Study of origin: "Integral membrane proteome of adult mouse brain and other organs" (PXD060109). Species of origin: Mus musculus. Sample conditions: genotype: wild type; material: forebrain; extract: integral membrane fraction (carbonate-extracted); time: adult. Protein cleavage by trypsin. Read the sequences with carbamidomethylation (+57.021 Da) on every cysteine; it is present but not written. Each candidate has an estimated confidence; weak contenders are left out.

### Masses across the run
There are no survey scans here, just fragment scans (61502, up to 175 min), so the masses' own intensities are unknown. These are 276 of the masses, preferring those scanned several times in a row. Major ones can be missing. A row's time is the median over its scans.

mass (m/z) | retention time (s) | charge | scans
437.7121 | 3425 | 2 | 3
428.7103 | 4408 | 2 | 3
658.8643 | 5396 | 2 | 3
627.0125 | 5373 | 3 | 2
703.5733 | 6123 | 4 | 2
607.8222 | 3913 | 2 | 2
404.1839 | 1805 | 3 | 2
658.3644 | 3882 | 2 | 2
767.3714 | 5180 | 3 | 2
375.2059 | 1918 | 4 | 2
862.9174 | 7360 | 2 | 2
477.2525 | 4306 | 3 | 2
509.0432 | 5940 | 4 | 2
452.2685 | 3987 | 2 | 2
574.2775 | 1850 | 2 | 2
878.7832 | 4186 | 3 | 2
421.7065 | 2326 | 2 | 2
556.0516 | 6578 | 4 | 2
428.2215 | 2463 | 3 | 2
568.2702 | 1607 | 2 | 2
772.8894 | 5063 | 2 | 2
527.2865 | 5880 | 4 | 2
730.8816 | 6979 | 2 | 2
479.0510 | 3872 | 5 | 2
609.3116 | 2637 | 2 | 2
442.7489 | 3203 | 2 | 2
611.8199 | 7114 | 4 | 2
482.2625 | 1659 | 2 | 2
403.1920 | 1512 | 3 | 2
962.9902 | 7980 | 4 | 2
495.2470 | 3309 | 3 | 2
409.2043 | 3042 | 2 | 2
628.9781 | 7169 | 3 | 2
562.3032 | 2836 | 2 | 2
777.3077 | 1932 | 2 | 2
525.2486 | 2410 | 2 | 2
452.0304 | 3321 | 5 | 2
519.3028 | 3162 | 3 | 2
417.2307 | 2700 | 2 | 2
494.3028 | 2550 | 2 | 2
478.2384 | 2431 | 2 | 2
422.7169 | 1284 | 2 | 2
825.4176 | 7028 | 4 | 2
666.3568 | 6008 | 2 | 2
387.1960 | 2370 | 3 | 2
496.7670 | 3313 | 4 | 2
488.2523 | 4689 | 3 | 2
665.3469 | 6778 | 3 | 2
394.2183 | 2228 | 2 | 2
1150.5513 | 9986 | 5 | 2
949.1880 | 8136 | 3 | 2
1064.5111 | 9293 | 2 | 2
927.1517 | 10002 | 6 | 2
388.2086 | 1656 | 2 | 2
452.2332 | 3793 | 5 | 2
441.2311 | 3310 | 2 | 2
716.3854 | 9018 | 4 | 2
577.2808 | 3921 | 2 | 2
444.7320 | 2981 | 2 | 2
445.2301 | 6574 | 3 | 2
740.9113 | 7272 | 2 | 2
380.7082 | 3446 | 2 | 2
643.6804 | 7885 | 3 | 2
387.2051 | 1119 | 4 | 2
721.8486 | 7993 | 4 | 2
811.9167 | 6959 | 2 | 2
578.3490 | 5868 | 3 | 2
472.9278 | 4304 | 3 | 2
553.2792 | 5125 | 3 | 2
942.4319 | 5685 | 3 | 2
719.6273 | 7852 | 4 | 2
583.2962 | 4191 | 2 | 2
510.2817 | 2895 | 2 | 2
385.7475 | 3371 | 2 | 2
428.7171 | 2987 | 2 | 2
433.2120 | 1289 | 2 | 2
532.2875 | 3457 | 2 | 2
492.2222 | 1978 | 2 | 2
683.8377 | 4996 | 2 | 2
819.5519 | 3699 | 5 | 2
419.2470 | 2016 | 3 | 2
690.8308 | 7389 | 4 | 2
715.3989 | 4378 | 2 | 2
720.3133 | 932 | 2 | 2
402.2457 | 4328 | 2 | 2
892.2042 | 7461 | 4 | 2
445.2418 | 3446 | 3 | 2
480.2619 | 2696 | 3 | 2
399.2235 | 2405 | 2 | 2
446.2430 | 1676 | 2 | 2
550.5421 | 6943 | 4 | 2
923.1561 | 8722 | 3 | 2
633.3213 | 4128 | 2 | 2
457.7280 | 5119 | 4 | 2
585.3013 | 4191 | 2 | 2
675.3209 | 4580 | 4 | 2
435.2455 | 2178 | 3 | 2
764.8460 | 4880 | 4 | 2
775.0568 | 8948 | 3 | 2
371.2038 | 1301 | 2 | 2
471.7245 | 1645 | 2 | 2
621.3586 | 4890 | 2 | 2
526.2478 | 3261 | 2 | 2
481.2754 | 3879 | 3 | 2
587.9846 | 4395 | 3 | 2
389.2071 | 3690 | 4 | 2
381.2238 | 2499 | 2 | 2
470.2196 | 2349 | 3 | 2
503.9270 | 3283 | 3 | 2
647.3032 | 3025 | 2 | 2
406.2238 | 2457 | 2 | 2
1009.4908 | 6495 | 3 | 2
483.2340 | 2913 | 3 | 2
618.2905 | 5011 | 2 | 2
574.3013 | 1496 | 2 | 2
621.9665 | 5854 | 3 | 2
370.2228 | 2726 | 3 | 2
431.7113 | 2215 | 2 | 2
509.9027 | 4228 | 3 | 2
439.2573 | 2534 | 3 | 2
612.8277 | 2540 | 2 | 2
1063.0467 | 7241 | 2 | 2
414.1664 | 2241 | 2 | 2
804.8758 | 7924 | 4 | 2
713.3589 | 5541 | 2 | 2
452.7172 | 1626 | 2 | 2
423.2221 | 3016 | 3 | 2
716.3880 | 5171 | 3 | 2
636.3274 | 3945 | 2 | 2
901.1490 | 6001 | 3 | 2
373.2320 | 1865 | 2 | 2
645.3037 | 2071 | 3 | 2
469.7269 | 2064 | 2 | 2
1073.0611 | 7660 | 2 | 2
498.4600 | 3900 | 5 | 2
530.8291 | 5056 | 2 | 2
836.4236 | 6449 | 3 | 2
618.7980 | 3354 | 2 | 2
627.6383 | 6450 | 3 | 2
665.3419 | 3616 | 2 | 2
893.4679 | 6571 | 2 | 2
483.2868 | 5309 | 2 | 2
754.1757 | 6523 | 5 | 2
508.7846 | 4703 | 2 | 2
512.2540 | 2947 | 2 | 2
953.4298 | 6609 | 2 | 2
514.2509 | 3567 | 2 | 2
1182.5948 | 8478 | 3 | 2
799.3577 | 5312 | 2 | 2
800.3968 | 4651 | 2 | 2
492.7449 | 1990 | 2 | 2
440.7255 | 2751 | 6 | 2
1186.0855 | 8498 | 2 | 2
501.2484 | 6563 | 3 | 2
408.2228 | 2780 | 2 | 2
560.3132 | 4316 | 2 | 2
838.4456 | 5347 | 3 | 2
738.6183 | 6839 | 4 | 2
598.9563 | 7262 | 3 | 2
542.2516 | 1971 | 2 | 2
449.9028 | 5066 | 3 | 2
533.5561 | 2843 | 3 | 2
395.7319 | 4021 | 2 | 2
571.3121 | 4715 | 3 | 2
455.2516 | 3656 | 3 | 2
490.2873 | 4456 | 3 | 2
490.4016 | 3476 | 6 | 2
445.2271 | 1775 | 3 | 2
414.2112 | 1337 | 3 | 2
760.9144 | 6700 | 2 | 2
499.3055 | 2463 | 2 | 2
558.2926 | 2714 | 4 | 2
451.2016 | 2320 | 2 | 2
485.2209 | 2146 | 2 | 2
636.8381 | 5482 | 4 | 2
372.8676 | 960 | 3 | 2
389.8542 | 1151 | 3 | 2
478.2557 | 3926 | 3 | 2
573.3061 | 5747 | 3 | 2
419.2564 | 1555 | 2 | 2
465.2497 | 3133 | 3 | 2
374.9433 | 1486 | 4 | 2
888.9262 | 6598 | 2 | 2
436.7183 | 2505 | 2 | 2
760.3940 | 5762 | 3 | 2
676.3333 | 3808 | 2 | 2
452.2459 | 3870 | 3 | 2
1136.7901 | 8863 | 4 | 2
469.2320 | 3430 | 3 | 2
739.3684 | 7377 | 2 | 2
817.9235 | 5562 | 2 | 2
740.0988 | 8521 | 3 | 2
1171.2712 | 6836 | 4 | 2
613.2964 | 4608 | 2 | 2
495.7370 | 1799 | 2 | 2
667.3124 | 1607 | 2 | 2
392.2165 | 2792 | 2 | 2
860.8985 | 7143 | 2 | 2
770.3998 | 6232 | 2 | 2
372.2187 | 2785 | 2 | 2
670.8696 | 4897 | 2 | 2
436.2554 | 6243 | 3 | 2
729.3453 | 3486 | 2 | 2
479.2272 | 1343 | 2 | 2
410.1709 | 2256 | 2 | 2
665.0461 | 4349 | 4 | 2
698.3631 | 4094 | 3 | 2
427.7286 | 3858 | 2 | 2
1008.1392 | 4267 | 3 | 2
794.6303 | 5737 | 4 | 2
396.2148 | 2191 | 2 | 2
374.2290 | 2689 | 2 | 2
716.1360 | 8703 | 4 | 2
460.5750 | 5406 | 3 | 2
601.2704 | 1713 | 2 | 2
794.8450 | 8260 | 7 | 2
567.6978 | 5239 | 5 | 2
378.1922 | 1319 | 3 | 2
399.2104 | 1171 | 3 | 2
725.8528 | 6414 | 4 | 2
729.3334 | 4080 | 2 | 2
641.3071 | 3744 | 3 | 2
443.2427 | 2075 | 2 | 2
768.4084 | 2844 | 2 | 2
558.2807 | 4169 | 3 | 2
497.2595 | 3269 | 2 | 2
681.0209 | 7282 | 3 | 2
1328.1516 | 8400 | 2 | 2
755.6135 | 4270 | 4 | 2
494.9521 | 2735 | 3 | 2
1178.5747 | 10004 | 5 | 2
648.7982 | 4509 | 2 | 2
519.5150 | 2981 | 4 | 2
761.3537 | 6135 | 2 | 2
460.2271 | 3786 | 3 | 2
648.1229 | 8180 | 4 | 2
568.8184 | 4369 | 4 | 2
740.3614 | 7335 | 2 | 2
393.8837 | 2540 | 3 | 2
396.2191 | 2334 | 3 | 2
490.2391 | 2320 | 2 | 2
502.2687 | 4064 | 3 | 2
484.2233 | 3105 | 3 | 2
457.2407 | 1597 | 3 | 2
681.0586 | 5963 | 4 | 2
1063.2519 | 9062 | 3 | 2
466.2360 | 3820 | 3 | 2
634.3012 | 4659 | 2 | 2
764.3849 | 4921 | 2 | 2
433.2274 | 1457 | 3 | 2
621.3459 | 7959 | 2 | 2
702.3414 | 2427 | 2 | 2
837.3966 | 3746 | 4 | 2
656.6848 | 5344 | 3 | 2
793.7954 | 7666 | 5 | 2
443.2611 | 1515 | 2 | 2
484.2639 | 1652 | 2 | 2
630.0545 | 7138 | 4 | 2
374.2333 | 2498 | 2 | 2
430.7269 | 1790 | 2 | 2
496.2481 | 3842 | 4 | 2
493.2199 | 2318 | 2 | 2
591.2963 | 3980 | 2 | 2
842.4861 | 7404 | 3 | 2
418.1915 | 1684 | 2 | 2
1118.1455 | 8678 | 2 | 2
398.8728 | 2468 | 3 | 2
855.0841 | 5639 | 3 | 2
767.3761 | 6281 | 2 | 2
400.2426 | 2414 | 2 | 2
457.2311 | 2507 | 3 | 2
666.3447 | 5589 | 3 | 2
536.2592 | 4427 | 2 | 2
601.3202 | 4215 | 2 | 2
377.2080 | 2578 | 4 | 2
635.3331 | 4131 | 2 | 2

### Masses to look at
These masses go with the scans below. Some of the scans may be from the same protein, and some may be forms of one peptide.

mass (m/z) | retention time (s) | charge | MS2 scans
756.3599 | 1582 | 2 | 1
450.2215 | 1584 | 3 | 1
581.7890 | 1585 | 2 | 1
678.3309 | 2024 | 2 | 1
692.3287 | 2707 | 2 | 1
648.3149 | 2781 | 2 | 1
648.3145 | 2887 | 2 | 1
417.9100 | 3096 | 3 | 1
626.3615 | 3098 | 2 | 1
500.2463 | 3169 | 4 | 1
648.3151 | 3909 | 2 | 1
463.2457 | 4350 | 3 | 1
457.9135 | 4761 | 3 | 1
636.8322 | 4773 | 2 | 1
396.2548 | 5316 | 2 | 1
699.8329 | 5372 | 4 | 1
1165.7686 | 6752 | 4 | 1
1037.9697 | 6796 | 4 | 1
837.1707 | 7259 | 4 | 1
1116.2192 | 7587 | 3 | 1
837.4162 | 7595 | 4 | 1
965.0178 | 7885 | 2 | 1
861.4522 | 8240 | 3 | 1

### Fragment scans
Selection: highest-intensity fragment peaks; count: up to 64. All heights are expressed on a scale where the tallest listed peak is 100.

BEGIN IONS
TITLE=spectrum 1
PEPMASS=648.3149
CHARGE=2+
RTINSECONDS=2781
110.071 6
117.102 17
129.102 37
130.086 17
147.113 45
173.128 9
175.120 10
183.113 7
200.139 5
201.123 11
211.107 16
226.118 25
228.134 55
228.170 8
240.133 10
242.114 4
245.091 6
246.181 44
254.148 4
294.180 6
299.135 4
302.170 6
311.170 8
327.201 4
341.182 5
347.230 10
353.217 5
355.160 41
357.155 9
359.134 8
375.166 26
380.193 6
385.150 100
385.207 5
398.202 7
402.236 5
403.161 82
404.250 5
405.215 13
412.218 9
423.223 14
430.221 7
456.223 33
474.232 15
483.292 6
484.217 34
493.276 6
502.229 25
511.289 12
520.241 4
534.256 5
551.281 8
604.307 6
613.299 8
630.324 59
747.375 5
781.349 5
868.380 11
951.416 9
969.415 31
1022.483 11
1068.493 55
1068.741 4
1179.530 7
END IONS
Peaks accounted for: 175.12 is y1, 781.35 is y6, 868.38 is y7, 969.42 is y8, 1068.49 is y9, 228.13 is b2, 327.20 is b3, 951.42 is y8-H2O, 1179.53 is y10-NH3, 211.11 is b2-NH3, 200.14 is a2
Matches:
1. VQVTSQEYS[Formyl]AR, moderate, 80%
Source protein: Contactin-1 (Cntn1, P12960), if the peptide is right

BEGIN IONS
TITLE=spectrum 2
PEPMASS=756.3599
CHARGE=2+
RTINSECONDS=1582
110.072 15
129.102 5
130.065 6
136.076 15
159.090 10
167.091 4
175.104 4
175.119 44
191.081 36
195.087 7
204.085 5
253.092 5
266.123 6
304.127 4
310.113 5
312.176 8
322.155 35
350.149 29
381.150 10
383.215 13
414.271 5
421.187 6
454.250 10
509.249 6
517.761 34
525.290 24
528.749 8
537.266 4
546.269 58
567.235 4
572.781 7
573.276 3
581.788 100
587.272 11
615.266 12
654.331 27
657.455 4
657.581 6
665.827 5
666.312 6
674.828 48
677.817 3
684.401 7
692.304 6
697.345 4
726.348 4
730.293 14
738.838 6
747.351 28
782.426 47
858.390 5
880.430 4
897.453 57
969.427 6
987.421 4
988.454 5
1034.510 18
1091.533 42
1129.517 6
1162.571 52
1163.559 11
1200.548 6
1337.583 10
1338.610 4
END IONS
Peaks accounted for: 175.12 is y1, 312.18 is y2, 383.22 is y3, 454.25 is y4, 525.29 is y5, 654.33 is y6, 782.43 is y7, 897.45 is y8, 1034.51 is y9, 517.76 is y9^2, 1091.53 is y10, 546.27 is y10^2, 1162.57 is y11, 581.79 is y11^2, 674.83 is y12^2, 350.15 is b2, 421.19 is b3, 615.27 is b5, 730.29 is b6, 858.39 is b7, 987.42 is b8, 1200.55 is b11, 880.43 is y8-NH3, 509.25 is y9-NH3^2, 537.27 is y10-H2O^2, 572.78 is y11-H2O^2, 573.28 is y11-NH3^2, 665.83 is y12-H2O^2, 666.31 is y12-NH3^2, 969.43 is b8-H2O, 322.16 is a2, 587.27 is a5, 747.35 is precursor-H2O^2, 167.09 is int GH-CO, 195.09 is int GH, 253.09 is int HD, 266.12 is int AGH, 310.11 is int GHD, 381.15 is int AGHD, 110.07 is imm H, 136.08 is imm Y, 159.09 is imm W
Matches:
1. YWAGHDKEAAAHR, very high, 99%
Source protein: Contactin-1 (Cntn1, P12960)

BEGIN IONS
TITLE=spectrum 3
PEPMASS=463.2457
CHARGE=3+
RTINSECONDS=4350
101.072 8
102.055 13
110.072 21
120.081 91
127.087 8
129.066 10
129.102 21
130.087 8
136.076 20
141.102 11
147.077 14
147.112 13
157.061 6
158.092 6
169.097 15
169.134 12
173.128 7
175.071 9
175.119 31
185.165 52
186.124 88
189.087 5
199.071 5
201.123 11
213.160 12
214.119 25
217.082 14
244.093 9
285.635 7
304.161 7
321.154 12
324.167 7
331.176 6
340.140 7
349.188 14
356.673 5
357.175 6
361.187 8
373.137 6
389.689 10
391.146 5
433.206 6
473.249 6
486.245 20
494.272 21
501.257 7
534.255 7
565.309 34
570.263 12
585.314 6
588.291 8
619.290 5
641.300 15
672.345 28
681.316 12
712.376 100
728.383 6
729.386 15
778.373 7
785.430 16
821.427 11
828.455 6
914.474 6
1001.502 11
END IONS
Peaks accounted for: 147.11 is y1, 349.19 is y2, 486.25 is y3, 585.31 is y4, 672.35 is y5, 785.43 is y6, 914.47 is y7, 1001.50 is y8, 501.26 is y8^2, 588.29 is y10^2, 213.16 is b2, 129.10 is y1-H2O, 130.09 is y1-NH3, 331.18 is y2-H2O, 185.17 is a2, 324.17 is int SVH, 391.15 is int SSSE, 102.06 is imm E, 110.07 is imm H
Matches:
1. VLSSSEISVHW[Oxidation]K, high, 90%
Source protein: Contactin-1 (Cntn1, P12960)

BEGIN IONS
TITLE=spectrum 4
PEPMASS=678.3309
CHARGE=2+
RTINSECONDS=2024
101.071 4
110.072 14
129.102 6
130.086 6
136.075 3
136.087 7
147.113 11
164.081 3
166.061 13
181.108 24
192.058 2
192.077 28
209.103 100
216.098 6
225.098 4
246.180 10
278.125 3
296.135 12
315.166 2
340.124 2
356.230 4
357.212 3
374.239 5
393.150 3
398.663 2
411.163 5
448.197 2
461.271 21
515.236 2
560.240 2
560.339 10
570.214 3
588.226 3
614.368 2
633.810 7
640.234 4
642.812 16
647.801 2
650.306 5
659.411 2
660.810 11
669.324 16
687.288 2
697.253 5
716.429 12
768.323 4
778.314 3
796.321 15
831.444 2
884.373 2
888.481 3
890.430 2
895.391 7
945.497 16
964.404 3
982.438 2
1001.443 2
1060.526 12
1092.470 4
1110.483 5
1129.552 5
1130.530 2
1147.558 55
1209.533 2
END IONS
Peaks accounted for: 147.11 is y1, 246.18 is y2, 374.24 is y3, 461.27 is y4, 560.34 is y5, 659.41 is y6, 716.43 is y7, 888.48 is y9, 945.50 is y10, 1060.53 is y11, 1147.56 is y12, 642.81 is y13^2, 209.10 is b2, 296.14 is b3, 411.16 is b4, 640.23 is b7, 697.25 is b8, 796.32 is b9, 398.66 is b9^2, 895.39 is b10, 448.20 is b10^2, 1110.48 is b12, 1209.53 is b13, 129.10 is y1-H2O, 130.09 is y1-NH3, 356.23 is y3-H2O, 357.21 is y3-NH3, 1129.55 is y12-H2O, 1130.53 is y12-NH3, 633.81 is y13-H2O^2, 278.13 is b3-H2O, 393.15 is b4-H2O, 340.12 is b8-H2O^2, 778.31 is b9-H2O, 964.40 is b11-H2O, 1092.47 is b12-H2O, 181.11 is a2, 768.32 is a9, 669.32 is precursor-H2O^2, 216.10 is int SQ, 225.10 is int HS, 315.17 is int VSQ, 101.07 is imm Q, 110.07 is imm H
Matches:
1. AHSDGGDGVVSQVK, very high, 99%
Source protein: Contactin-1 (Cntn1, P12960)

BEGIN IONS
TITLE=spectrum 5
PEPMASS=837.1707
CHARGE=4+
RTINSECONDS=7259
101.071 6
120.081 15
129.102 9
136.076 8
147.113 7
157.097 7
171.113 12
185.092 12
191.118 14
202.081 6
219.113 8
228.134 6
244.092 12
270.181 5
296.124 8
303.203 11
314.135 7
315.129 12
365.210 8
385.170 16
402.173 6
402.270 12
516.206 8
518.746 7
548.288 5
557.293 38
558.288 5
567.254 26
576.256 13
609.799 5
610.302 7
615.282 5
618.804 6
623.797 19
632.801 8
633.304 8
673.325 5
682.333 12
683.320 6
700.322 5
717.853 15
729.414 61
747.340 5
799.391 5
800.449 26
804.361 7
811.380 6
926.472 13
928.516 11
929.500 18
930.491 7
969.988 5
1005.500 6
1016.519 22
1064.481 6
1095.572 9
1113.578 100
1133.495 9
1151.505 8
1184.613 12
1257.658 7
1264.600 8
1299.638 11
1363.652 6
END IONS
Peaks accounted for: 147.11 is y1, 303.20 is y3, 402.27 is y4, 729.41 is y7, 365.21 is y7^2, 800.45 is y8, 929.50 is y9, 1016.52 is y10, 1113.58 is y11, 557.29 is y11^2, 1184.61 is y12, 1299.64 is y13, 219.11 is b2, 747.34 is b7, 804.36 is b8, 1064.48 is b10, 1151.51 is b11, 576.26 is b11^2, 1264.60 is b12, 632.80 is b12^2, 1363.65 is b13, 682.33 is b13^2, 717.85 is b14^2, 129.10 is y1-H2O, 1095.57 is y11-H2O, 548.29 is y11-H2O^2, 615.28 is b6-NH3, 1133.50 is b11-H2O, 567.25 is b11-H2O^2, 623.80 is b12-H2O^2, 673.33 is b13-H2O^2, 191.12 is a2, 157.10 is int VG, 171.11 is int VA, 185.09 is int PS, 202.08 is int NS, 228.13 is int IN, 244.09 is int QD, 270.18 is int VAV, 296.12 is int PSE-H2O, 314.14 is int PSE, 315.13 is int AQD, 385.17 is int APSE, 101.07 is imm Q, 120.08 is imm F, 136.08 is imm Y, 633.30 is b12^2+i
Matches:
1. AFNNKGDGPYSLVAVINSAQDAPSEAPTEVGVK, very high, 99%
Source protein: Contactin-1 (Cntn1, P12960)

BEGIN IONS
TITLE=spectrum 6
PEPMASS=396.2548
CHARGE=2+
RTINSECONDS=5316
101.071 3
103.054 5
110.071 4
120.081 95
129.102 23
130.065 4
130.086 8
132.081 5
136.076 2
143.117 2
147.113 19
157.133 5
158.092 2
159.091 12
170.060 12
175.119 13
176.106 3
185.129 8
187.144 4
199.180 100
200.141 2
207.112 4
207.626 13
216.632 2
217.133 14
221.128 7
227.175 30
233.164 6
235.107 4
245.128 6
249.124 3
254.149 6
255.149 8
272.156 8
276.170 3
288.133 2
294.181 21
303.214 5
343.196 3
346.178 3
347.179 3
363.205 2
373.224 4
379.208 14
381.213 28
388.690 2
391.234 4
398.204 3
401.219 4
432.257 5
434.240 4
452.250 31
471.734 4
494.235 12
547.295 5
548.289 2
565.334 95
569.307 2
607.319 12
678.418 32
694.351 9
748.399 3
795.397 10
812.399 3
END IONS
Peaks accounted for: 147.11 is y1, 294.18 is y2, 381.21 is y3, 452.25 is y4, 565.33 is y5, 678.42 is y6, 227.18 is b2, 129.10 is y1-H2O, 130.09 is y1-NH3, 276.17 is y2-H2O, 363.21 is y3-H2O, 434.24 is y4-H2O, 199.18 is a2, 157.13 is int LA-CO, 185.13 is int LA, 207.11 is int SF-CO, 235.11 is int SF, 120.08 is imm F
Matches:
1. LLLASFK, high, 95%
Source protein: Syntaxin-8 (Stx8, O88983)

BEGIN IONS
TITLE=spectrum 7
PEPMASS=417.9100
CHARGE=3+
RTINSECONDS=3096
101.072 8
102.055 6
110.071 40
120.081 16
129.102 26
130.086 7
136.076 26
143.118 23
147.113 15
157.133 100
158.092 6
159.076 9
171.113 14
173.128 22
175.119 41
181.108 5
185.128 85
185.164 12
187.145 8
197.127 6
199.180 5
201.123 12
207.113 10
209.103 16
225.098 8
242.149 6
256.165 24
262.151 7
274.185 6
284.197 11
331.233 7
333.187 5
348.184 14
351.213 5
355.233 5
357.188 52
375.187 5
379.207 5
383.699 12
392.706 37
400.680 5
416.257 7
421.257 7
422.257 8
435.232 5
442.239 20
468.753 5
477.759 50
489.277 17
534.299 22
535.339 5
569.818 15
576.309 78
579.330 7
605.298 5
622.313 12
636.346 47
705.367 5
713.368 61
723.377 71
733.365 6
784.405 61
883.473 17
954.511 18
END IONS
Peaks accounted for: 175.12 is y1, 274.19 is y2, 489.28 is y4, 576.31 is y5, 713.37 is y6, 357.19 is y6^2, 784.41 is y7, 392.71 is y7^2, 883.47 is y8, 442.24 is y8^2, 954.51 is y9, 477.76 is y9^2, 534.30 is y10^2, 569.82 is y11^2, 185.13 is b2, 158.09 is y1-NH3, 348.18 is y6-H2O^2, 383.70 is y7-H2O^2, 468.75 is y9-H2O^2, 157.13 is a2, 143.12 is int AV-CO, 171.11 is int AV, 181.11 is int AH-CO, 209.10 is int AH, 225.10 is int HS, 242.15 is int AVA, 256.17 is int AIA, 284.20 is int IAV, 355.23 is int AIAV, 379.21 is int AVAH, 101.07 is imm Q, 110.07 is imm H
Matches:
1. LAIAVAHSSQVR, very high, 99%
Source protein: Leucine-rich repeat-containing protein 73 (Lrrc73, B2RWC4)

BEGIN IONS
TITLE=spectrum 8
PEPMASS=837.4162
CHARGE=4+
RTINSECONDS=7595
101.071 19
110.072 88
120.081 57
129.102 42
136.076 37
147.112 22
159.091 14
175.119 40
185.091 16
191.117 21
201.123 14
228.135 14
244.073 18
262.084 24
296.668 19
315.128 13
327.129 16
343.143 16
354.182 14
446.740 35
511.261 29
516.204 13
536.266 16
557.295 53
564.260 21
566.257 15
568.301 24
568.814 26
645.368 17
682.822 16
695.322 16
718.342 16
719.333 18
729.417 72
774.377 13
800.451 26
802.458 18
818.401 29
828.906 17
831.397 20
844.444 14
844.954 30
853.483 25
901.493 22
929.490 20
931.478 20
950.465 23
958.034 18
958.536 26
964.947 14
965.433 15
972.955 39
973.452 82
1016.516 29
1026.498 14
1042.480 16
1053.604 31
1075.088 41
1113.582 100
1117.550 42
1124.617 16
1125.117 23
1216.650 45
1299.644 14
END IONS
Peaks accounted for: 147.11 is y1, 729.42 is y7, 800.45 is y8, 929.49 is y9, 1016.52 is y10, 1113.58 is y11, 557.30 is y11^2, 1299.64 is y13, 682.82 is b13^2, 718.34 is b14^2, 1117.55 is b22^2, 129.10 is y1-H2O, 191.12 is a2, 315.13 is int AQD, 327.13 is int GDGP, 101.07 is imm Q, 120.08 is imm F, 136.08 is imm Y
Matches:
1. AFNN[Deamidated]KGDGPYSLVAVINSAQDAPSEAPTEVGVK, low, 40%
2. AFN[Deamidated]NKGDGPYSLVAVINSAQDAPSEAPTEVGVK, low, 40%
Source protein: Contactin-1 (Cntn1, P12960), if the peptide is right

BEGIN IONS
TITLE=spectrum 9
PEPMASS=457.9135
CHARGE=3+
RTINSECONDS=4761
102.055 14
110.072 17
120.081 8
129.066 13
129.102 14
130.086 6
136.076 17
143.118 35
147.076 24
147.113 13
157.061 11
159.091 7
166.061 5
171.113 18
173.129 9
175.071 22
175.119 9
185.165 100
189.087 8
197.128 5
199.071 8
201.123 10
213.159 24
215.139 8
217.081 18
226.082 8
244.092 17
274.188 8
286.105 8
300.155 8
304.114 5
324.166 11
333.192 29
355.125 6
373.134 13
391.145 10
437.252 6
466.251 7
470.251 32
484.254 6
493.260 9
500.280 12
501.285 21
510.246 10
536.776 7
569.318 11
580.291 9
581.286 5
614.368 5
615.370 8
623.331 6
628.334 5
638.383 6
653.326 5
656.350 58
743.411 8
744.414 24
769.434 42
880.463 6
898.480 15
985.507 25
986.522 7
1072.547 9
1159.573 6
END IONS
Compared with scan 3, this peptide measures about 16.00 Da lighter. The peaks in common include scan 3's b2 and y1. Shifted by that mass: that scan's y2 to 333.19, y3 to 470.25, y4 to 569.32, y5 to 656.35, y6 to 769.43.
Peaks accounted for: 147.11 is y1, 333.19 is y2, 470.25 is y3, 569.32 is y4, 656.35 is y5, 769.43 is y6, 898.48 is y7, 985.51 is y8, 493.26 is y8^2, 1072.55 is y9, 536.78 is y9^2, 1159.57 is y10, 580.29 is y10^2, 213.16 is b2, 129.10 is y1-H2O, 130.09 is y1-NH3, 880.46 is y7-H2O, 484.25 is y8-H2O^2, 185.17 is a2, 147.08 is int SS-CO, 157.06 is int SS-H2O, 173.13 is int LS-CO, 175.07 is int SS, 189.09 is int SE-CO, 199.07 is int SE-H2O, 201.12 is int LS, 217.08 is int SE, 286.11 is int SSE-H2O, 304.11 is int SSE, 324.17 is int SVH, 391.15 is int SSSE, 437.25 is int ISVH, 510.25 is int SVHW, 102.06 is imm E, 110.07 is imm H, 159.09 is imm W
Matches:
1. VLSSSEISVHWK, very high, 99%
Source protein: Contactin-1 (Cntn1, P12960)

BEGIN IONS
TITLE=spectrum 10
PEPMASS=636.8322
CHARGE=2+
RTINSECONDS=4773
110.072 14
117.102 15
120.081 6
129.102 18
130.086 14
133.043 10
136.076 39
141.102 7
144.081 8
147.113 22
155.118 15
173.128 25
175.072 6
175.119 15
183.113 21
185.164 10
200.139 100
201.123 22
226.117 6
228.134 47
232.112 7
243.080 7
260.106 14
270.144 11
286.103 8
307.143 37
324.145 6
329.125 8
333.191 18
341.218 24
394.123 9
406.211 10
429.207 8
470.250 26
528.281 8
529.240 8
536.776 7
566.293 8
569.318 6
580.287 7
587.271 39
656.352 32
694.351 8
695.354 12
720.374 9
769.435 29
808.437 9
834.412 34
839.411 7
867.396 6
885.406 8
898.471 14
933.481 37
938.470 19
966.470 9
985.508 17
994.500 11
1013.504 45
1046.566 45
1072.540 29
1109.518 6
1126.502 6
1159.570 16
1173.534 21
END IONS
Compared with scan 9, the neutral mass is about 99.07 Da lighter. Recurring here: scan 9's y5, y6, y7, y8, y9, y9^2, y10 and y10^2.
Peaks accounted for: 147.11 is y1, 333.19 is y2, 470.25 is y3, 569.32 is y4, 656.35 is y5, 769.44 is y6, 898.47 is y7, 985.51 is y8, 1072.54 is y9, 536.78 is y9^2, 1159.57 is y10, 580.29 is y10^2, 201.12 is b2, 129.10 is y1-H2O, 130.09 is y1-NH3, 183.11 is b2-H2O, 270.14 is b3-H2O, 173.13 is a2, 110.07 is imm H
Matches:
1. LSSSEISVHWK, very high, 99%
Source protein: Contactin-1 (Cntn1, P12960)

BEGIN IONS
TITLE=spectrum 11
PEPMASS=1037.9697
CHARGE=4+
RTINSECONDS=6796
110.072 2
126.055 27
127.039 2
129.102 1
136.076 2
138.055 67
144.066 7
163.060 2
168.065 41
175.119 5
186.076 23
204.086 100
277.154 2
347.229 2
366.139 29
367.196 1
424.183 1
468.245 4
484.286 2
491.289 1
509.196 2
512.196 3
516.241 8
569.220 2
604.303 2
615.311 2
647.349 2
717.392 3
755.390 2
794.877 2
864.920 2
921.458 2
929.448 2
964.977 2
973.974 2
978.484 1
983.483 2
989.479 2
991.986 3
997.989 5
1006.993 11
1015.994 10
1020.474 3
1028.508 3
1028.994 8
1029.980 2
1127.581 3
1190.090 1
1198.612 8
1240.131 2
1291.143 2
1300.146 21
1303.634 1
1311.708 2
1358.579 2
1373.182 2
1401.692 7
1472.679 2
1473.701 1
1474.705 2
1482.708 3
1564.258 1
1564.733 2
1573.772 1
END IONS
Peaks accounted for: 367.20 is y3, 468.25 is y4, 755.39 is y7, 277.15 is b2, 491.29 is b4, 929.45 is b7, 1028.51 is b8, 1127.58 is b9, 1198.61 is b10, 1311.71 is b11, 864.92 is b15^2, 964.98 is b17^2, 129.10 is y1-H2O, 647.35 is b11-H2O^2, 1006.99 is b18-NH3^2, 138.06 is HexNAc fragment oxonium, 144.07 is HexNAc fragment oxonium, 168.07 is HexNAc-2H2O oxonium, 186.08 is HexNAc-H2O oxonium, 204.09 is HexNAc oxonium, 366.14 is HexHexNAc oxonium, 512.20 is HexHexNAcFuc oxonium, 983.48 is Y2+Fuc^3, 1300.15 is Y1^2, 1373.18 is Y1+Fuc^2, 1401.69 is Y2^2, 1474.71 is Y2+Fuc^2, 1482.71 is Y3^2, 516.24 is int ITWD, 110.07 is imm H, 136.08 is imm Y
Matches:
1. YIITWDHVVALSNESTVTGYK with an N-glycan of about 1753 Da, composition not settled, high, 90%
Source protein: Contactin-1 (Cntn1, P12960)

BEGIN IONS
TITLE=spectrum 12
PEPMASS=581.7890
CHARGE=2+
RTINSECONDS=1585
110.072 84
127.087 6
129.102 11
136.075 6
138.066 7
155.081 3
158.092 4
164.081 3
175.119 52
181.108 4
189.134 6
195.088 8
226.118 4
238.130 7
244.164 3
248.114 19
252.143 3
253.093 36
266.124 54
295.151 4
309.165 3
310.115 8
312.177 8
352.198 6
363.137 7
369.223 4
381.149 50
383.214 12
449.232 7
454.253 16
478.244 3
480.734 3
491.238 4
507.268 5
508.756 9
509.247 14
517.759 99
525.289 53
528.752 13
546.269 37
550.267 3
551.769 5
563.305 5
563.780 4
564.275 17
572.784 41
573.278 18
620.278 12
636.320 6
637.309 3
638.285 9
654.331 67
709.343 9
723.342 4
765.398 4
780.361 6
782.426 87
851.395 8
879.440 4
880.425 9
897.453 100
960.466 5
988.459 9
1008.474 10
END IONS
Against scan 2, this peptide measures about 349.14 Da lighter. Recurring here: scan 2's y3, y4, y5, y6, y7, y8, y9^2 and y10^2. Shifted by that mass: that scan's b5 to 266.12 (b3 here), b6 to 381.15 (b4 here), b7 to 509.25 (b5 here), b8 to 638.29 (b6 here), b11 to 851.40 (b9 here).
Peaks accounted for: 175.12 is y1, 312.18 is y2, 383.21 is y3, 454.25 is y4, 525.29 is y5, 654.33 is y6, 782.43 is y7, 897.45 is y8, 449.23 is y8^2, 517.76 is y9^2, 546.27 is y10^2, 266.12 is b3, 381.15 is b4, 509.25 is b5, 638.29 is b6, 780.36 is b8, 851.40 is b9, 988.46 is b10, 158.09 is y1-NH3, 295.15 is y2-NH3, 636.32 is y6-H2O, 637.31 is y6-NH3, 765.40 is y7-NH3, 879.44 is y8-H2O, 880.43 is y8-NH3, 508.76 is y9-H2O^2, 248.11 is b3-H2O, 363.14 is b4-H2O, 491.24 is b5-H2O, 620.28 is b6-H2O, 238.13 is a3, 960.47 is a10, 572.78 is precursor-H2O^2, 573.28 is precursor-NH3^2, 195.09 is int GH, 253.09 is int HD, 310.12 is int GHD, 110.07 is imm H
Matches:
1. AGHDKEAAAHR, very high, 99%
Source protein: Contactin-1 (Cntn1, P12960)

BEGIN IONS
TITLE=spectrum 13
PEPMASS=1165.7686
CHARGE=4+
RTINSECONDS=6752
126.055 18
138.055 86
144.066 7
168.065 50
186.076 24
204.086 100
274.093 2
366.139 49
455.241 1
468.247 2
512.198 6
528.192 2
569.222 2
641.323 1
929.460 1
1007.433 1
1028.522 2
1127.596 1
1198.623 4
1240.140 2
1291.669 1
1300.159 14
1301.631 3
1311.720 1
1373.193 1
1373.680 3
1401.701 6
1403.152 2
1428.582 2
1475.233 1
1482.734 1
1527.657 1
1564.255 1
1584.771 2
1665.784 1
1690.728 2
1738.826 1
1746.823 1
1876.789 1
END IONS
Peaks accounted for: 468.25 is y4, 929.46 is b7, 1028.52 is b8, 1127.60 is b9, 1198.62 is b10, 1311.72 is b11, 138.06 is HexNAc fragment oxonium, 144.07 is HexNAc fragment oxonium, 168.07 is HexNAc-2H2O oxonium, 186.08 is HexNAc-H2O oxonium, 204.09 is HexNAc oxonium, 366.14 is HexHexNAc oxonium, 512.20 is HexHexNAcFuc oxonium, 528.19 is Hex2HexNAc oxonium, 1300.16 is Y1^2, 1373.19 is Y1+Fuc^2, 1401.70 is Y2^2, 1482.73 is Y3^2
Matches:
1. YIITWDHVVALSNESTVTGYK carrying about 2264 Da of N-glycan of unsettled composition, high, 90%
Source protein: Contactin-1 (Cntn1, P12960)

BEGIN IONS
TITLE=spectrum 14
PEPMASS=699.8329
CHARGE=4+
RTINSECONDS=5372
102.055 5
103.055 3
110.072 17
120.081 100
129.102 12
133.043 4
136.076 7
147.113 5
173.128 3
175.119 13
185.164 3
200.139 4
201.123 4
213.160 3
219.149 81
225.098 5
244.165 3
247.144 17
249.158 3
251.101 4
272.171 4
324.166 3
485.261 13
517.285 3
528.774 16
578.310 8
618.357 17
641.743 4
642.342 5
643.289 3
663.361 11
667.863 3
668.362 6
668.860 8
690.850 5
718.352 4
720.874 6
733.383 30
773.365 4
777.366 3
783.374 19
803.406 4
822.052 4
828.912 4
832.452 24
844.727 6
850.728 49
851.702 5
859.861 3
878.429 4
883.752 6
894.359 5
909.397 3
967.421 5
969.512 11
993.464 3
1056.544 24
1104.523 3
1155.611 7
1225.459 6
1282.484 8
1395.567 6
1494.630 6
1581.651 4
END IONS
Peaks accounted for: 175.12 is y1, 618.36 is y6, 733.38 is y7, 832.45 is y8, 969.51 is y9, 485.26 is y9^2, 1056.54 is y10, 528.77 is y10^2, 1155.61 is y11, 578.31 is y11^2, 663.36 is y13^2, 720.87 is y14^2, 828.91 is y16^2, 783.37 is y21^3, 850.73 is y23^3, 883.75 is y24^3, 247.14 is b2, 219.15 is a2, 173.13 is int IS-CO, 185.16 is int LV-CO, 201.12 is int IS, 213.16 is int LV, 225.10 is int SH, 324.17 is int VSH, 102.06 is imm E, 110.07 is imm H, 120.08 is imm F, 136.08 is imm Y
Matches:
1. FVSDERYNESEDGLVSHVDGSVISR, very high, 99%
Source protein: Nectin-3 (Nectin3, Q9JLB9)

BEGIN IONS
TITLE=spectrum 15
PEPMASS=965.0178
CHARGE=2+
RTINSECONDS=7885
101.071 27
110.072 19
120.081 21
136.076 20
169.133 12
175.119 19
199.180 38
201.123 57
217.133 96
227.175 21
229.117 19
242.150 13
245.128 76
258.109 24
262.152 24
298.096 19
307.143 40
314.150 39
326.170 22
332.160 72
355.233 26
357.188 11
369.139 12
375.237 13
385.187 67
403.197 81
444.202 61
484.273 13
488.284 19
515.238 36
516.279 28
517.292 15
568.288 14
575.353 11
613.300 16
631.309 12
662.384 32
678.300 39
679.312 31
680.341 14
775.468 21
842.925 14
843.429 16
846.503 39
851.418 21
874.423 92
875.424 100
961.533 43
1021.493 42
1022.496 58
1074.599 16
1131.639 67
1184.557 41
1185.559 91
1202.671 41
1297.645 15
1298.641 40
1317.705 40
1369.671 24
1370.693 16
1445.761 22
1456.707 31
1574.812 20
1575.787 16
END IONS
Peaks accounted for: 175.12 is y1, 262.15 is y2, 375.24 is y3, 575.35 is y5, 662.38 is y6, 775.47 is y7, 846.50 is y8, 961.53 is y9, 1131.64 is y11, 1202.67 is y12, 1317.71 is y13, 1445.76 is y14, 1574.81 is y15, 227.18 is b2, 355.23 is b3, 484.27 is b4, 245.13 is y2-NH3, 842.93 is y16-H2O^2, 843.43 is y16-NH3^2, 199.18 is a2, 242.15 is int AGL, 101.07 is imm Q
Matches:
1. IIQEQDAGLDALSSIISR, very high, 99%
Source protein: Syntaxin-8 (Stx8, O88983)
Likely interfering peptide: DIPFSAIYFPVYAHCK (2+, m/z 964.48): 229.12 is b2, 307.14 is y2, 326.17 is b3, 444.20 is y3, 515.24 is y4, 631.31 is b6, 678.30 is y5, 874.42 is y7, 1021.49 is y8, 1184.56 is y9, 1297.65 is y10

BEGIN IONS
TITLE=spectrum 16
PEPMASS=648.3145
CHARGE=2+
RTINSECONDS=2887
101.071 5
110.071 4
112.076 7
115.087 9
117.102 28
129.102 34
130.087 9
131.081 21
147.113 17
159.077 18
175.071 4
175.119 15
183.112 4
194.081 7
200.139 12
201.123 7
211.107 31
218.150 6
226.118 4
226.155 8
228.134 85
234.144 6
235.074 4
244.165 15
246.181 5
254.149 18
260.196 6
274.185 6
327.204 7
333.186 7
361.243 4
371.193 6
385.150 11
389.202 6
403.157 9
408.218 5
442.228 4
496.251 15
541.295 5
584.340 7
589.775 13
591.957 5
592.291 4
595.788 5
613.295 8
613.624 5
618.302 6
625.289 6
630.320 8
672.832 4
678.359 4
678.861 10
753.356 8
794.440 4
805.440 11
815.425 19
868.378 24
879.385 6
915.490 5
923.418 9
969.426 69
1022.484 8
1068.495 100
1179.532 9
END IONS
Peaks accounted for: 175.12 is y1, 333.19 is y3, 496.25 is y4, 625.29 is y5, 753.36 is y6, 868.38 is y7, 969.43 is y8, 1068.50 is y9, 228.13 is b2, 327.20 is b3, 1179.53 is y10-NH3, 589.78 is y10-H2O^2, 211.11 is b2-NH3, 200.14 is a2, 131.08 is int SA-CO, 159.08 is int SA, 183.11 is int VT-H2O, 201.12 is int VT, 101.07 is imm Q
Matches:
1. VQVTS[Formyl]QEYSAR, high, 90%
Source protein: Contactin-1 (Cntn1, P12960)

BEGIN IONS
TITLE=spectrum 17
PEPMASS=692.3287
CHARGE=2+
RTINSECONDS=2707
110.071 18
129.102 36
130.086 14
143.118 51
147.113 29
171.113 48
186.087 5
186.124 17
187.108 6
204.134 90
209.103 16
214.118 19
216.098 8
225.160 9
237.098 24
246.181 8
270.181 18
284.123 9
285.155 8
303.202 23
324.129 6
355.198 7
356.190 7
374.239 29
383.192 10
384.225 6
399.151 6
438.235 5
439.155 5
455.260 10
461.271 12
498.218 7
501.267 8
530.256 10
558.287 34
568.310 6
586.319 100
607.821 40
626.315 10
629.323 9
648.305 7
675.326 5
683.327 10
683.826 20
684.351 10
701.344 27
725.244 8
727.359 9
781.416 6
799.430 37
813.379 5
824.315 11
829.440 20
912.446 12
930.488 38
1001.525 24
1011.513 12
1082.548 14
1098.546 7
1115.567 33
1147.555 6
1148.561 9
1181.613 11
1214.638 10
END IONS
Relative to scan 4, this peptide measures about 28.00 Da heavier. The peaks in common include that scan's y1, y2, y3, y4 and y12. Shifted by that mass: that scan's b2 to 237.10, b3 to 324.13, b4 to 439.16, b8 to 725.24, b9 to 824.32.
Peaks accounted for: 147.11 is y1, 246.18 is y2, 374.24 is y3, 461.27 is y4, 1147.56 is y12, 237.10 is b2, 324.13 is b3, 439.16 is b4, 725.24 is b8, 824.32 is b9, 129.10 is y1-H2O, 130.09 is y1-NH3, 209.10 is a2, 683.33 is precursor-H2O^2, 110.07 is imm H, 1148.56 is y12+i
Matches:
1. [Formyl]-AHSDGGDGVVSQVK, high, 85%
Source protein: Contactin-1 (Cntn1, P12960)

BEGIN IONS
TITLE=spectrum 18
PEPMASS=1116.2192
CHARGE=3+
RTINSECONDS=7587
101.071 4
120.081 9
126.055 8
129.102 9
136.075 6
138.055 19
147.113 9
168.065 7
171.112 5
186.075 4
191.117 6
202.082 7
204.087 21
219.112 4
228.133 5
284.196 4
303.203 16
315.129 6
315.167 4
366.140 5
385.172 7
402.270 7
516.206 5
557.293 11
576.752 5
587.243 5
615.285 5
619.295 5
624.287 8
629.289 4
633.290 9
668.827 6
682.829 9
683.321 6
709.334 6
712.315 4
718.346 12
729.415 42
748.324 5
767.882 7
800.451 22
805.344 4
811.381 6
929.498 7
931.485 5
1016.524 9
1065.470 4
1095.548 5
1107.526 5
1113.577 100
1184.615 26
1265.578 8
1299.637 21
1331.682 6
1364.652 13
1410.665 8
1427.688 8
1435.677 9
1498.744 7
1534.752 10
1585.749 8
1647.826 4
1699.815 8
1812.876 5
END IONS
Peaks accounted for: 147.11 is y1, 303.20 is y3, 402.27 is y4, 729.42 is y7, 800.45 is y8, 929.50 is y9, 1016.52 is y10, 1113.58 is y11, 557.29 is y11^2, 1184.62 is y12, 1299.64 is y13, 1427.69 is y14, 1498.74 is y15, 1585.75 is y16, 1699.82 is y17, 1812.88 is y18, 219.11 is b2, 633.29 is b6, 748.32 is b7, 805.34 is b8, 1065.47 is b10, 576.75 is b11^2, 1265.58 is b12, 1364.65 is b13, 682.83 is b13^2, 1435.68 is b14, 718.35 is b14^2, 1534.75 is b15, 767.88 is b15^2, 1647.83 is b16, 129.10 is y1-H2O, 1410.67 is y14-NH3, 615.29 is b6-H2O, 624.29 is b12-H2O^2, 709.33 is b14-H2O^2, 191.12 is a2, 171.11 is int VA, 202.08 is int NS, 228.13 is int IN, 284.20 is int LVA, 315.13 is int AQD, 315.17 is int INS, 385.17 is int APSE, 101.07 is imm Q, 120.08 is imm F, 136.08 is imm Y
Matches:
1. AFNN[Deamidated]KGDGPYSLVAVINSAQDAPSEAPTEVGVK, low, 50%
2. AFN[Deamidated]NKGDGPYSLVAVINSAQDAPSEAPTEVGVK, low, 45%
Source protein: Contactin-1 (Cntn1, P12960)

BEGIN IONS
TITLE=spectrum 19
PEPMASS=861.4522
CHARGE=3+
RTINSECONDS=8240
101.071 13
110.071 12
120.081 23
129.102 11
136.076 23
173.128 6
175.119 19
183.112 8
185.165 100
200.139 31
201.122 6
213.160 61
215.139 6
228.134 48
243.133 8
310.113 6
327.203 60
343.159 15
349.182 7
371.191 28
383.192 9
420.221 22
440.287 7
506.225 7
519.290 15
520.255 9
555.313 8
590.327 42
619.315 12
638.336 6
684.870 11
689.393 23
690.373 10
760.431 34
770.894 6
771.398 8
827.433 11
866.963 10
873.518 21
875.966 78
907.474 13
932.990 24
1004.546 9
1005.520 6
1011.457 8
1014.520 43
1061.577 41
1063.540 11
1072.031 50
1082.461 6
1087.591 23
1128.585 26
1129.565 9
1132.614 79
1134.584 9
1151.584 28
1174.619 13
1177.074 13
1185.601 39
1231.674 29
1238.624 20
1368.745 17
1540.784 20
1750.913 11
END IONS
Peaks accounted for: 175.12 is y1, 349.18 is y3, 420.22 is y4, 519.29 is y5, 590.33 is y6, 689.39 is y7, 760.43 is y8, 873.52 is y9, 1004.55 is y10, 1061.58 is y11, 1132.61 is y12, 1231.67 is y13, 1368.75 is y14, 684.87 is y14^2, 1540.78 is y16, 770.89 is y16^2, 827.43 is y17^2, 1750.91 is y18, 875.97 is y18^2, 932.99 is y19^2, 1014.52 is y20^2, 1072.03 is y21^2, 1128.59 is y22^2, 1185.60 is y23^2, 213.16 is b2, 327.20 is b3, 440.29 is b4, 555.31 is b5, 866.96 is y18-H2O^2, 1005.52 is y20-H2O^2, 1177.07 is y23-NH3^2, 185.17 is a2, 200.14 is int LN-CO, 228.13 is int LN, 310.11 is int GDH, 343.16 is int NLD, 383.19 is int PLGD, 506.23 is int NLDY, 520.26 is int PLGDH, 619.32 is int PLGDHV, 110.07 is imm H, 136.08 is imm Y, 771.40 is y16^2+i
Matches:
1. VLNLDYNPLGDHVAGMLAVAVASSR, very high, 99%
Source protein: Leucine-rich repeat-containing protein 73 (Lrrc73, B2RWC4)

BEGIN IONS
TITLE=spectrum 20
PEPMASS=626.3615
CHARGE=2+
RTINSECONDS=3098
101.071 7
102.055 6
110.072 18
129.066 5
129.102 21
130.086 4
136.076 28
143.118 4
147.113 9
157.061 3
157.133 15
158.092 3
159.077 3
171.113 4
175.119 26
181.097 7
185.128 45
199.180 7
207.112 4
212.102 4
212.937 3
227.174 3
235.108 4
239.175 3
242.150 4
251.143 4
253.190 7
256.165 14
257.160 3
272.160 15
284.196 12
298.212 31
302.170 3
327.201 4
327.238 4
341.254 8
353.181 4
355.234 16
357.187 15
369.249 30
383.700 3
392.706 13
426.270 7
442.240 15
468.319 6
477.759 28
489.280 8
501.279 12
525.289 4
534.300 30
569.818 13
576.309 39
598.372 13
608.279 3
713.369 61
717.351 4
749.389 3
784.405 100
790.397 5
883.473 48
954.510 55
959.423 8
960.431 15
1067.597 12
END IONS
The same neutral mass as scan 7, at another charge and at about the same time. The peaks in common include scan 7's y7, y7^2, y8, y8^2, y9, y9^2, y10^2 and y11^2.
Peaks accounted for: 175.12 is y1, 489.28 is y4, 576.31 is y5, 713.37 is y6, 357.19 is y6^2, 784.41 is y7, 392.71 is y7^2, 883.47 is y8, 442.24 is y8^2, 954.51 is y9, 477.76 is y9^2, 1067.60 is y10, 534.30 is y10^2, 569.82 is y11^2, 185.13 is b2, 298.21 is b3, 369.25 is b4, 468.32 is b5, 158.09 is y1-NH3, 257.16 is y2-NH3, 383.70 is y7-H2O^2, 157.13 is a2, 341.25 is a4, 143.12 is int AV-CO, 171.11 is int AV, 242.15 is int AVA, 256.17 is int AIA, 284.20 is int IAV, 355.23 is int AIAV, 101.07 is imm Q, 110.07 is imm H
Matches:
1. LAIAVAHSSQVR, very high, 99%
Source protein: Leucine-rich repeat-containing protein 73 (Lrrc73, B2RWC4)

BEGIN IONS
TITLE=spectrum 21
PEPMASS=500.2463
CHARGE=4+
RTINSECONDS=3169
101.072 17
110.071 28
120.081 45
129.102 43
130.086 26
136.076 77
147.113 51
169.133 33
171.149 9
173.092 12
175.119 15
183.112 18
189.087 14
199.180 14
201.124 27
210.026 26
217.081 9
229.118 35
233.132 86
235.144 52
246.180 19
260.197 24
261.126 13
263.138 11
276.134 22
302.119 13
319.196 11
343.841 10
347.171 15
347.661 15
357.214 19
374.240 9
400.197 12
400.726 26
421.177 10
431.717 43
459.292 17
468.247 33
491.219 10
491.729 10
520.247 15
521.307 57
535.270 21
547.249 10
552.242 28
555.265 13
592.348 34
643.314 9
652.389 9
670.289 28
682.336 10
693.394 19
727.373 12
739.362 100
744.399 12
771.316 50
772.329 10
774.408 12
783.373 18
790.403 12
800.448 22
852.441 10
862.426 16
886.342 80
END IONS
Peaks accounted for: 147.11 is y1, 246.18 is y2, 374.24 is y3, 521.31 is y4, 592.35 is y5, 693.39 is y6, 263.14 is b2, 400.20 is b3, 643.31 is b5, 129.10 is y1-H2O, 130.09 is y1-NH3, 357.21 is y3-NH3, 552.24 is b9-H2O^2, 235.14 is a2, 347.17 is int AFQ, 101.07 is imm Q, 110.07 is imm H, 120.08 is imm F, 136.08 is imm Y
Matches:
1. YVHKDETM[Oxidation]TPSTAFQVK, very high, 99%
Source protein: Contactin-1 (Cntn1, P12960)
Likely interfering peptide: M[Oxidation]IGFSETAK (2+, m/z 500.24): 261.13 is b2, 319.20 is y3, 535.27 is y5, 682.34 is y6, 739.36 is y7, 852.44 is y8

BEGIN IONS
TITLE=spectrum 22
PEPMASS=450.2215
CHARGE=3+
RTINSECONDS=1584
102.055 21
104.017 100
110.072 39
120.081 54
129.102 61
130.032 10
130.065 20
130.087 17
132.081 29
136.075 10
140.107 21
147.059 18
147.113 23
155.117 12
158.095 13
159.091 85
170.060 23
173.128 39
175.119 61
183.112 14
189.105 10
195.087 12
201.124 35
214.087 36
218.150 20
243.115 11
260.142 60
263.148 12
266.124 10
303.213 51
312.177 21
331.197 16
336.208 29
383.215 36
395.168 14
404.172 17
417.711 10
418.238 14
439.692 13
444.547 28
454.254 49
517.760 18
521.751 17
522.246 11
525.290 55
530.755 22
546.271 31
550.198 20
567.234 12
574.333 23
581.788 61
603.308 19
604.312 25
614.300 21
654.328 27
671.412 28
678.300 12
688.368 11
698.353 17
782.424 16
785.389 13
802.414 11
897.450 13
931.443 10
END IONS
Against scan 2, the neutral mass is about 163.06 Da lighter. The peaks in common include scan 2's y4, y5, y6, y7, y8, y9^2, y10^2 and y11^2. Moved by the same mass: that scan's b6 to 567.23 (b5 here).
Peaks accounted for: 175.12 is y1, 312.18 is y2, 383.22 is y3, 454.25 is y4, 525.29 is y5, 263.15 is y5^2, 654.33 is y6, 782.42 is y7, 897.45 is y8, 517.76 is y9^2, 546.27 is y10^2, 581.79 is y11^2, 567.23 is b5, 158.10 is y1-NH3, 678.30 is b6-NH3, 404.17 is b7-NH3^2, 439.69 is b8-NH3^2, 444.55 is precursor-NH3^3, 266.12 is int AGH, 102.06 is imm E, 110.07 is imm H, 159.09 is imm W
Matches:
1. WAGHDKEAAAHR, very high, 99%
Source protein: Contactin-1 (Cntn1, P12960)

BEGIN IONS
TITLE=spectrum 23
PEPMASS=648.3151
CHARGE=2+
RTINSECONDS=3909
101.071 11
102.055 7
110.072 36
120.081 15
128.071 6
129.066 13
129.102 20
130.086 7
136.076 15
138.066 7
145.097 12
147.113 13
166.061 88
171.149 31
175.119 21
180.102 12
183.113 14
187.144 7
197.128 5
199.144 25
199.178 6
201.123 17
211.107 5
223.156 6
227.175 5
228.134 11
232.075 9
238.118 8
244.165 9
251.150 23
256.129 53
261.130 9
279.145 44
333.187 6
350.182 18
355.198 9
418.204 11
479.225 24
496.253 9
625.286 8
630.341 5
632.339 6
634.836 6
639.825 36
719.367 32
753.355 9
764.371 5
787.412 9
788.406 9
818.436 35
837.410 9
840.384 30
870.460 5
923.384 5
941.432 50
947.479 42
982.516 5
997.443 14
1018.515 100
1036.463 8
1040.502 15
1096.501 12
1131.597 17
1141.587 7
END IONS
The same precursor as scan 16, but 17 min later. A modification may sit on another residue here, which would move the fragments between the two sites. Recurring here: scan 16's y1, y3, y4 and y6.
Peaks accounted for: 175.12 is y1, 333.19 is y3, 496.25 is y4, 753.36 is y6, 840.38 is y7, 941.43 is y8, 1040.50 is y9, 128.07 is b1, 256.13 is b2, 355.20 is b3, 479.23 is y4-NH3, 238.12 is b2-H2O, 228.13 is a2, 101.07 is imm Q, 102.06 is imm E, 136.08 is imm Y
Matches:
1. [Formyl]-VQVTSQEYSAR, high, 85%
Source protein: Contactin-1 (Cntn1, P12960)

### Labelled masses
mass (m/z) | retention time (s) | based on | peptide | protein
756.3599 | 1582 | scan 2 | YWAGHDKEAAAHR | Cntn1
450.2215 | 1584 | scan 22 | WAGHDKEAAAHR | Cntn1
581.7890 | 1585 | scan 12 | AGHDKEAAAHR | Cntn1
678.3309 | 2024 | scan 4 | AHSDGGDGVVSQVK | Cntn1
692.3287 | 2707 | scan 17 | [Formyl]-AHSDGGDGVVSQVK | Cntn1
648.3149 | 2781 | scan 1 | VQVTSQEYS[Formyl]AR (uncertain) | Cntn1, if the peptide is right
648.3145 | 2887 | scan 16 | VQVTS[Formyl]QEYSAR | Cntn1
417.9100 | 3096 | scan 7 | LAIAVAHSSQVR | Lrrc73
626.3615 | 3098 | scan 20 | LAIAVAHSSQVR | Lrrc73
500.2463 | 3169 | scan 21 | YVHKDETM[Oxidation]TPSTAFQVK | Cntn1
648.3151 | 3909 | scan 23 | [Formyl]-VQVTSQEYSAR | Cntn1
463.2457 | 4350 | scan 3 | VLSSSEISVHW[Oxidation]K | Cntn1
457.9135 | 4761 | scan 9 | VLSSSEISVHWK | Cntn1
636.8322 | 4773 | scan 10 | LSSSEISVHWK | Cntn1
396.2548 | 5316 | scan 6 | LLLASFK | Stx8
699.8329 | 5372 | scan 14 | FVSDERYNESEDGLVSHVDGSVISR | Nectin3
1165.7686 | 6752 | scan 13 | YIITWDHVVALSNESTVTGYK plus an N-glycan near 2264 Da; its composition is open | Cntn1
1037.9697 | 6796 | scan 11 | YIITWDHVVALSNESTVTGYK plus an N-glycan near 1753 Da; its composition is open | Cntn1
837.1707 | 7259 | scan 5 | AFNNKGDGPYSLVAVINSAQDAPSEAPTEVGVK | Cntn1
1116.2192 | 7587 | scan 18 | AFNN[Deamidated]KGDGPYSLVAVINSAQDAPSEAPTEVGVK (site uncertain) | Cntn1
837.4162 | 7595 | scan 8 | AFNN[Deamidated]KGDGPYSLVAVINSAQDAPSEAPTEVGVK (only a guess) | Cntn1, if the peptide is right
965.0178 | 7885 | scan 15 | IIQEQDAGLDALSSIISR | Stx8
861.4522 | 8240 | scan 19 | VLNLDYNPLGDHVAGMLAVAVASSR | Lrrc73

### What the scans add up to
- Scans 2, 3, 4, 5, 9, 10, 11, 12, 13, 16, 17, 18, 21, 22 and 23: 10 peptides of Contactin-1 (Cntn1, P12960). These scans cover residues 769-785, 788-832, 846-869, 923-943 and 980-993 of its 1020 residues. Scans 1 and 8 may belong here too.
- Scans 6 and 15: 2 peptides of Syntaxin-8 (Stx8, O88983). These scans cover residues 92-98 and 147-164 of its 236 residues.
- Scans 7, 19 and 20: 2 peptides of Leucine-rich repeat-containing protein 73 (Lrrc73, B2RWC4). These scans cover residues 165-201 of its 316 residues.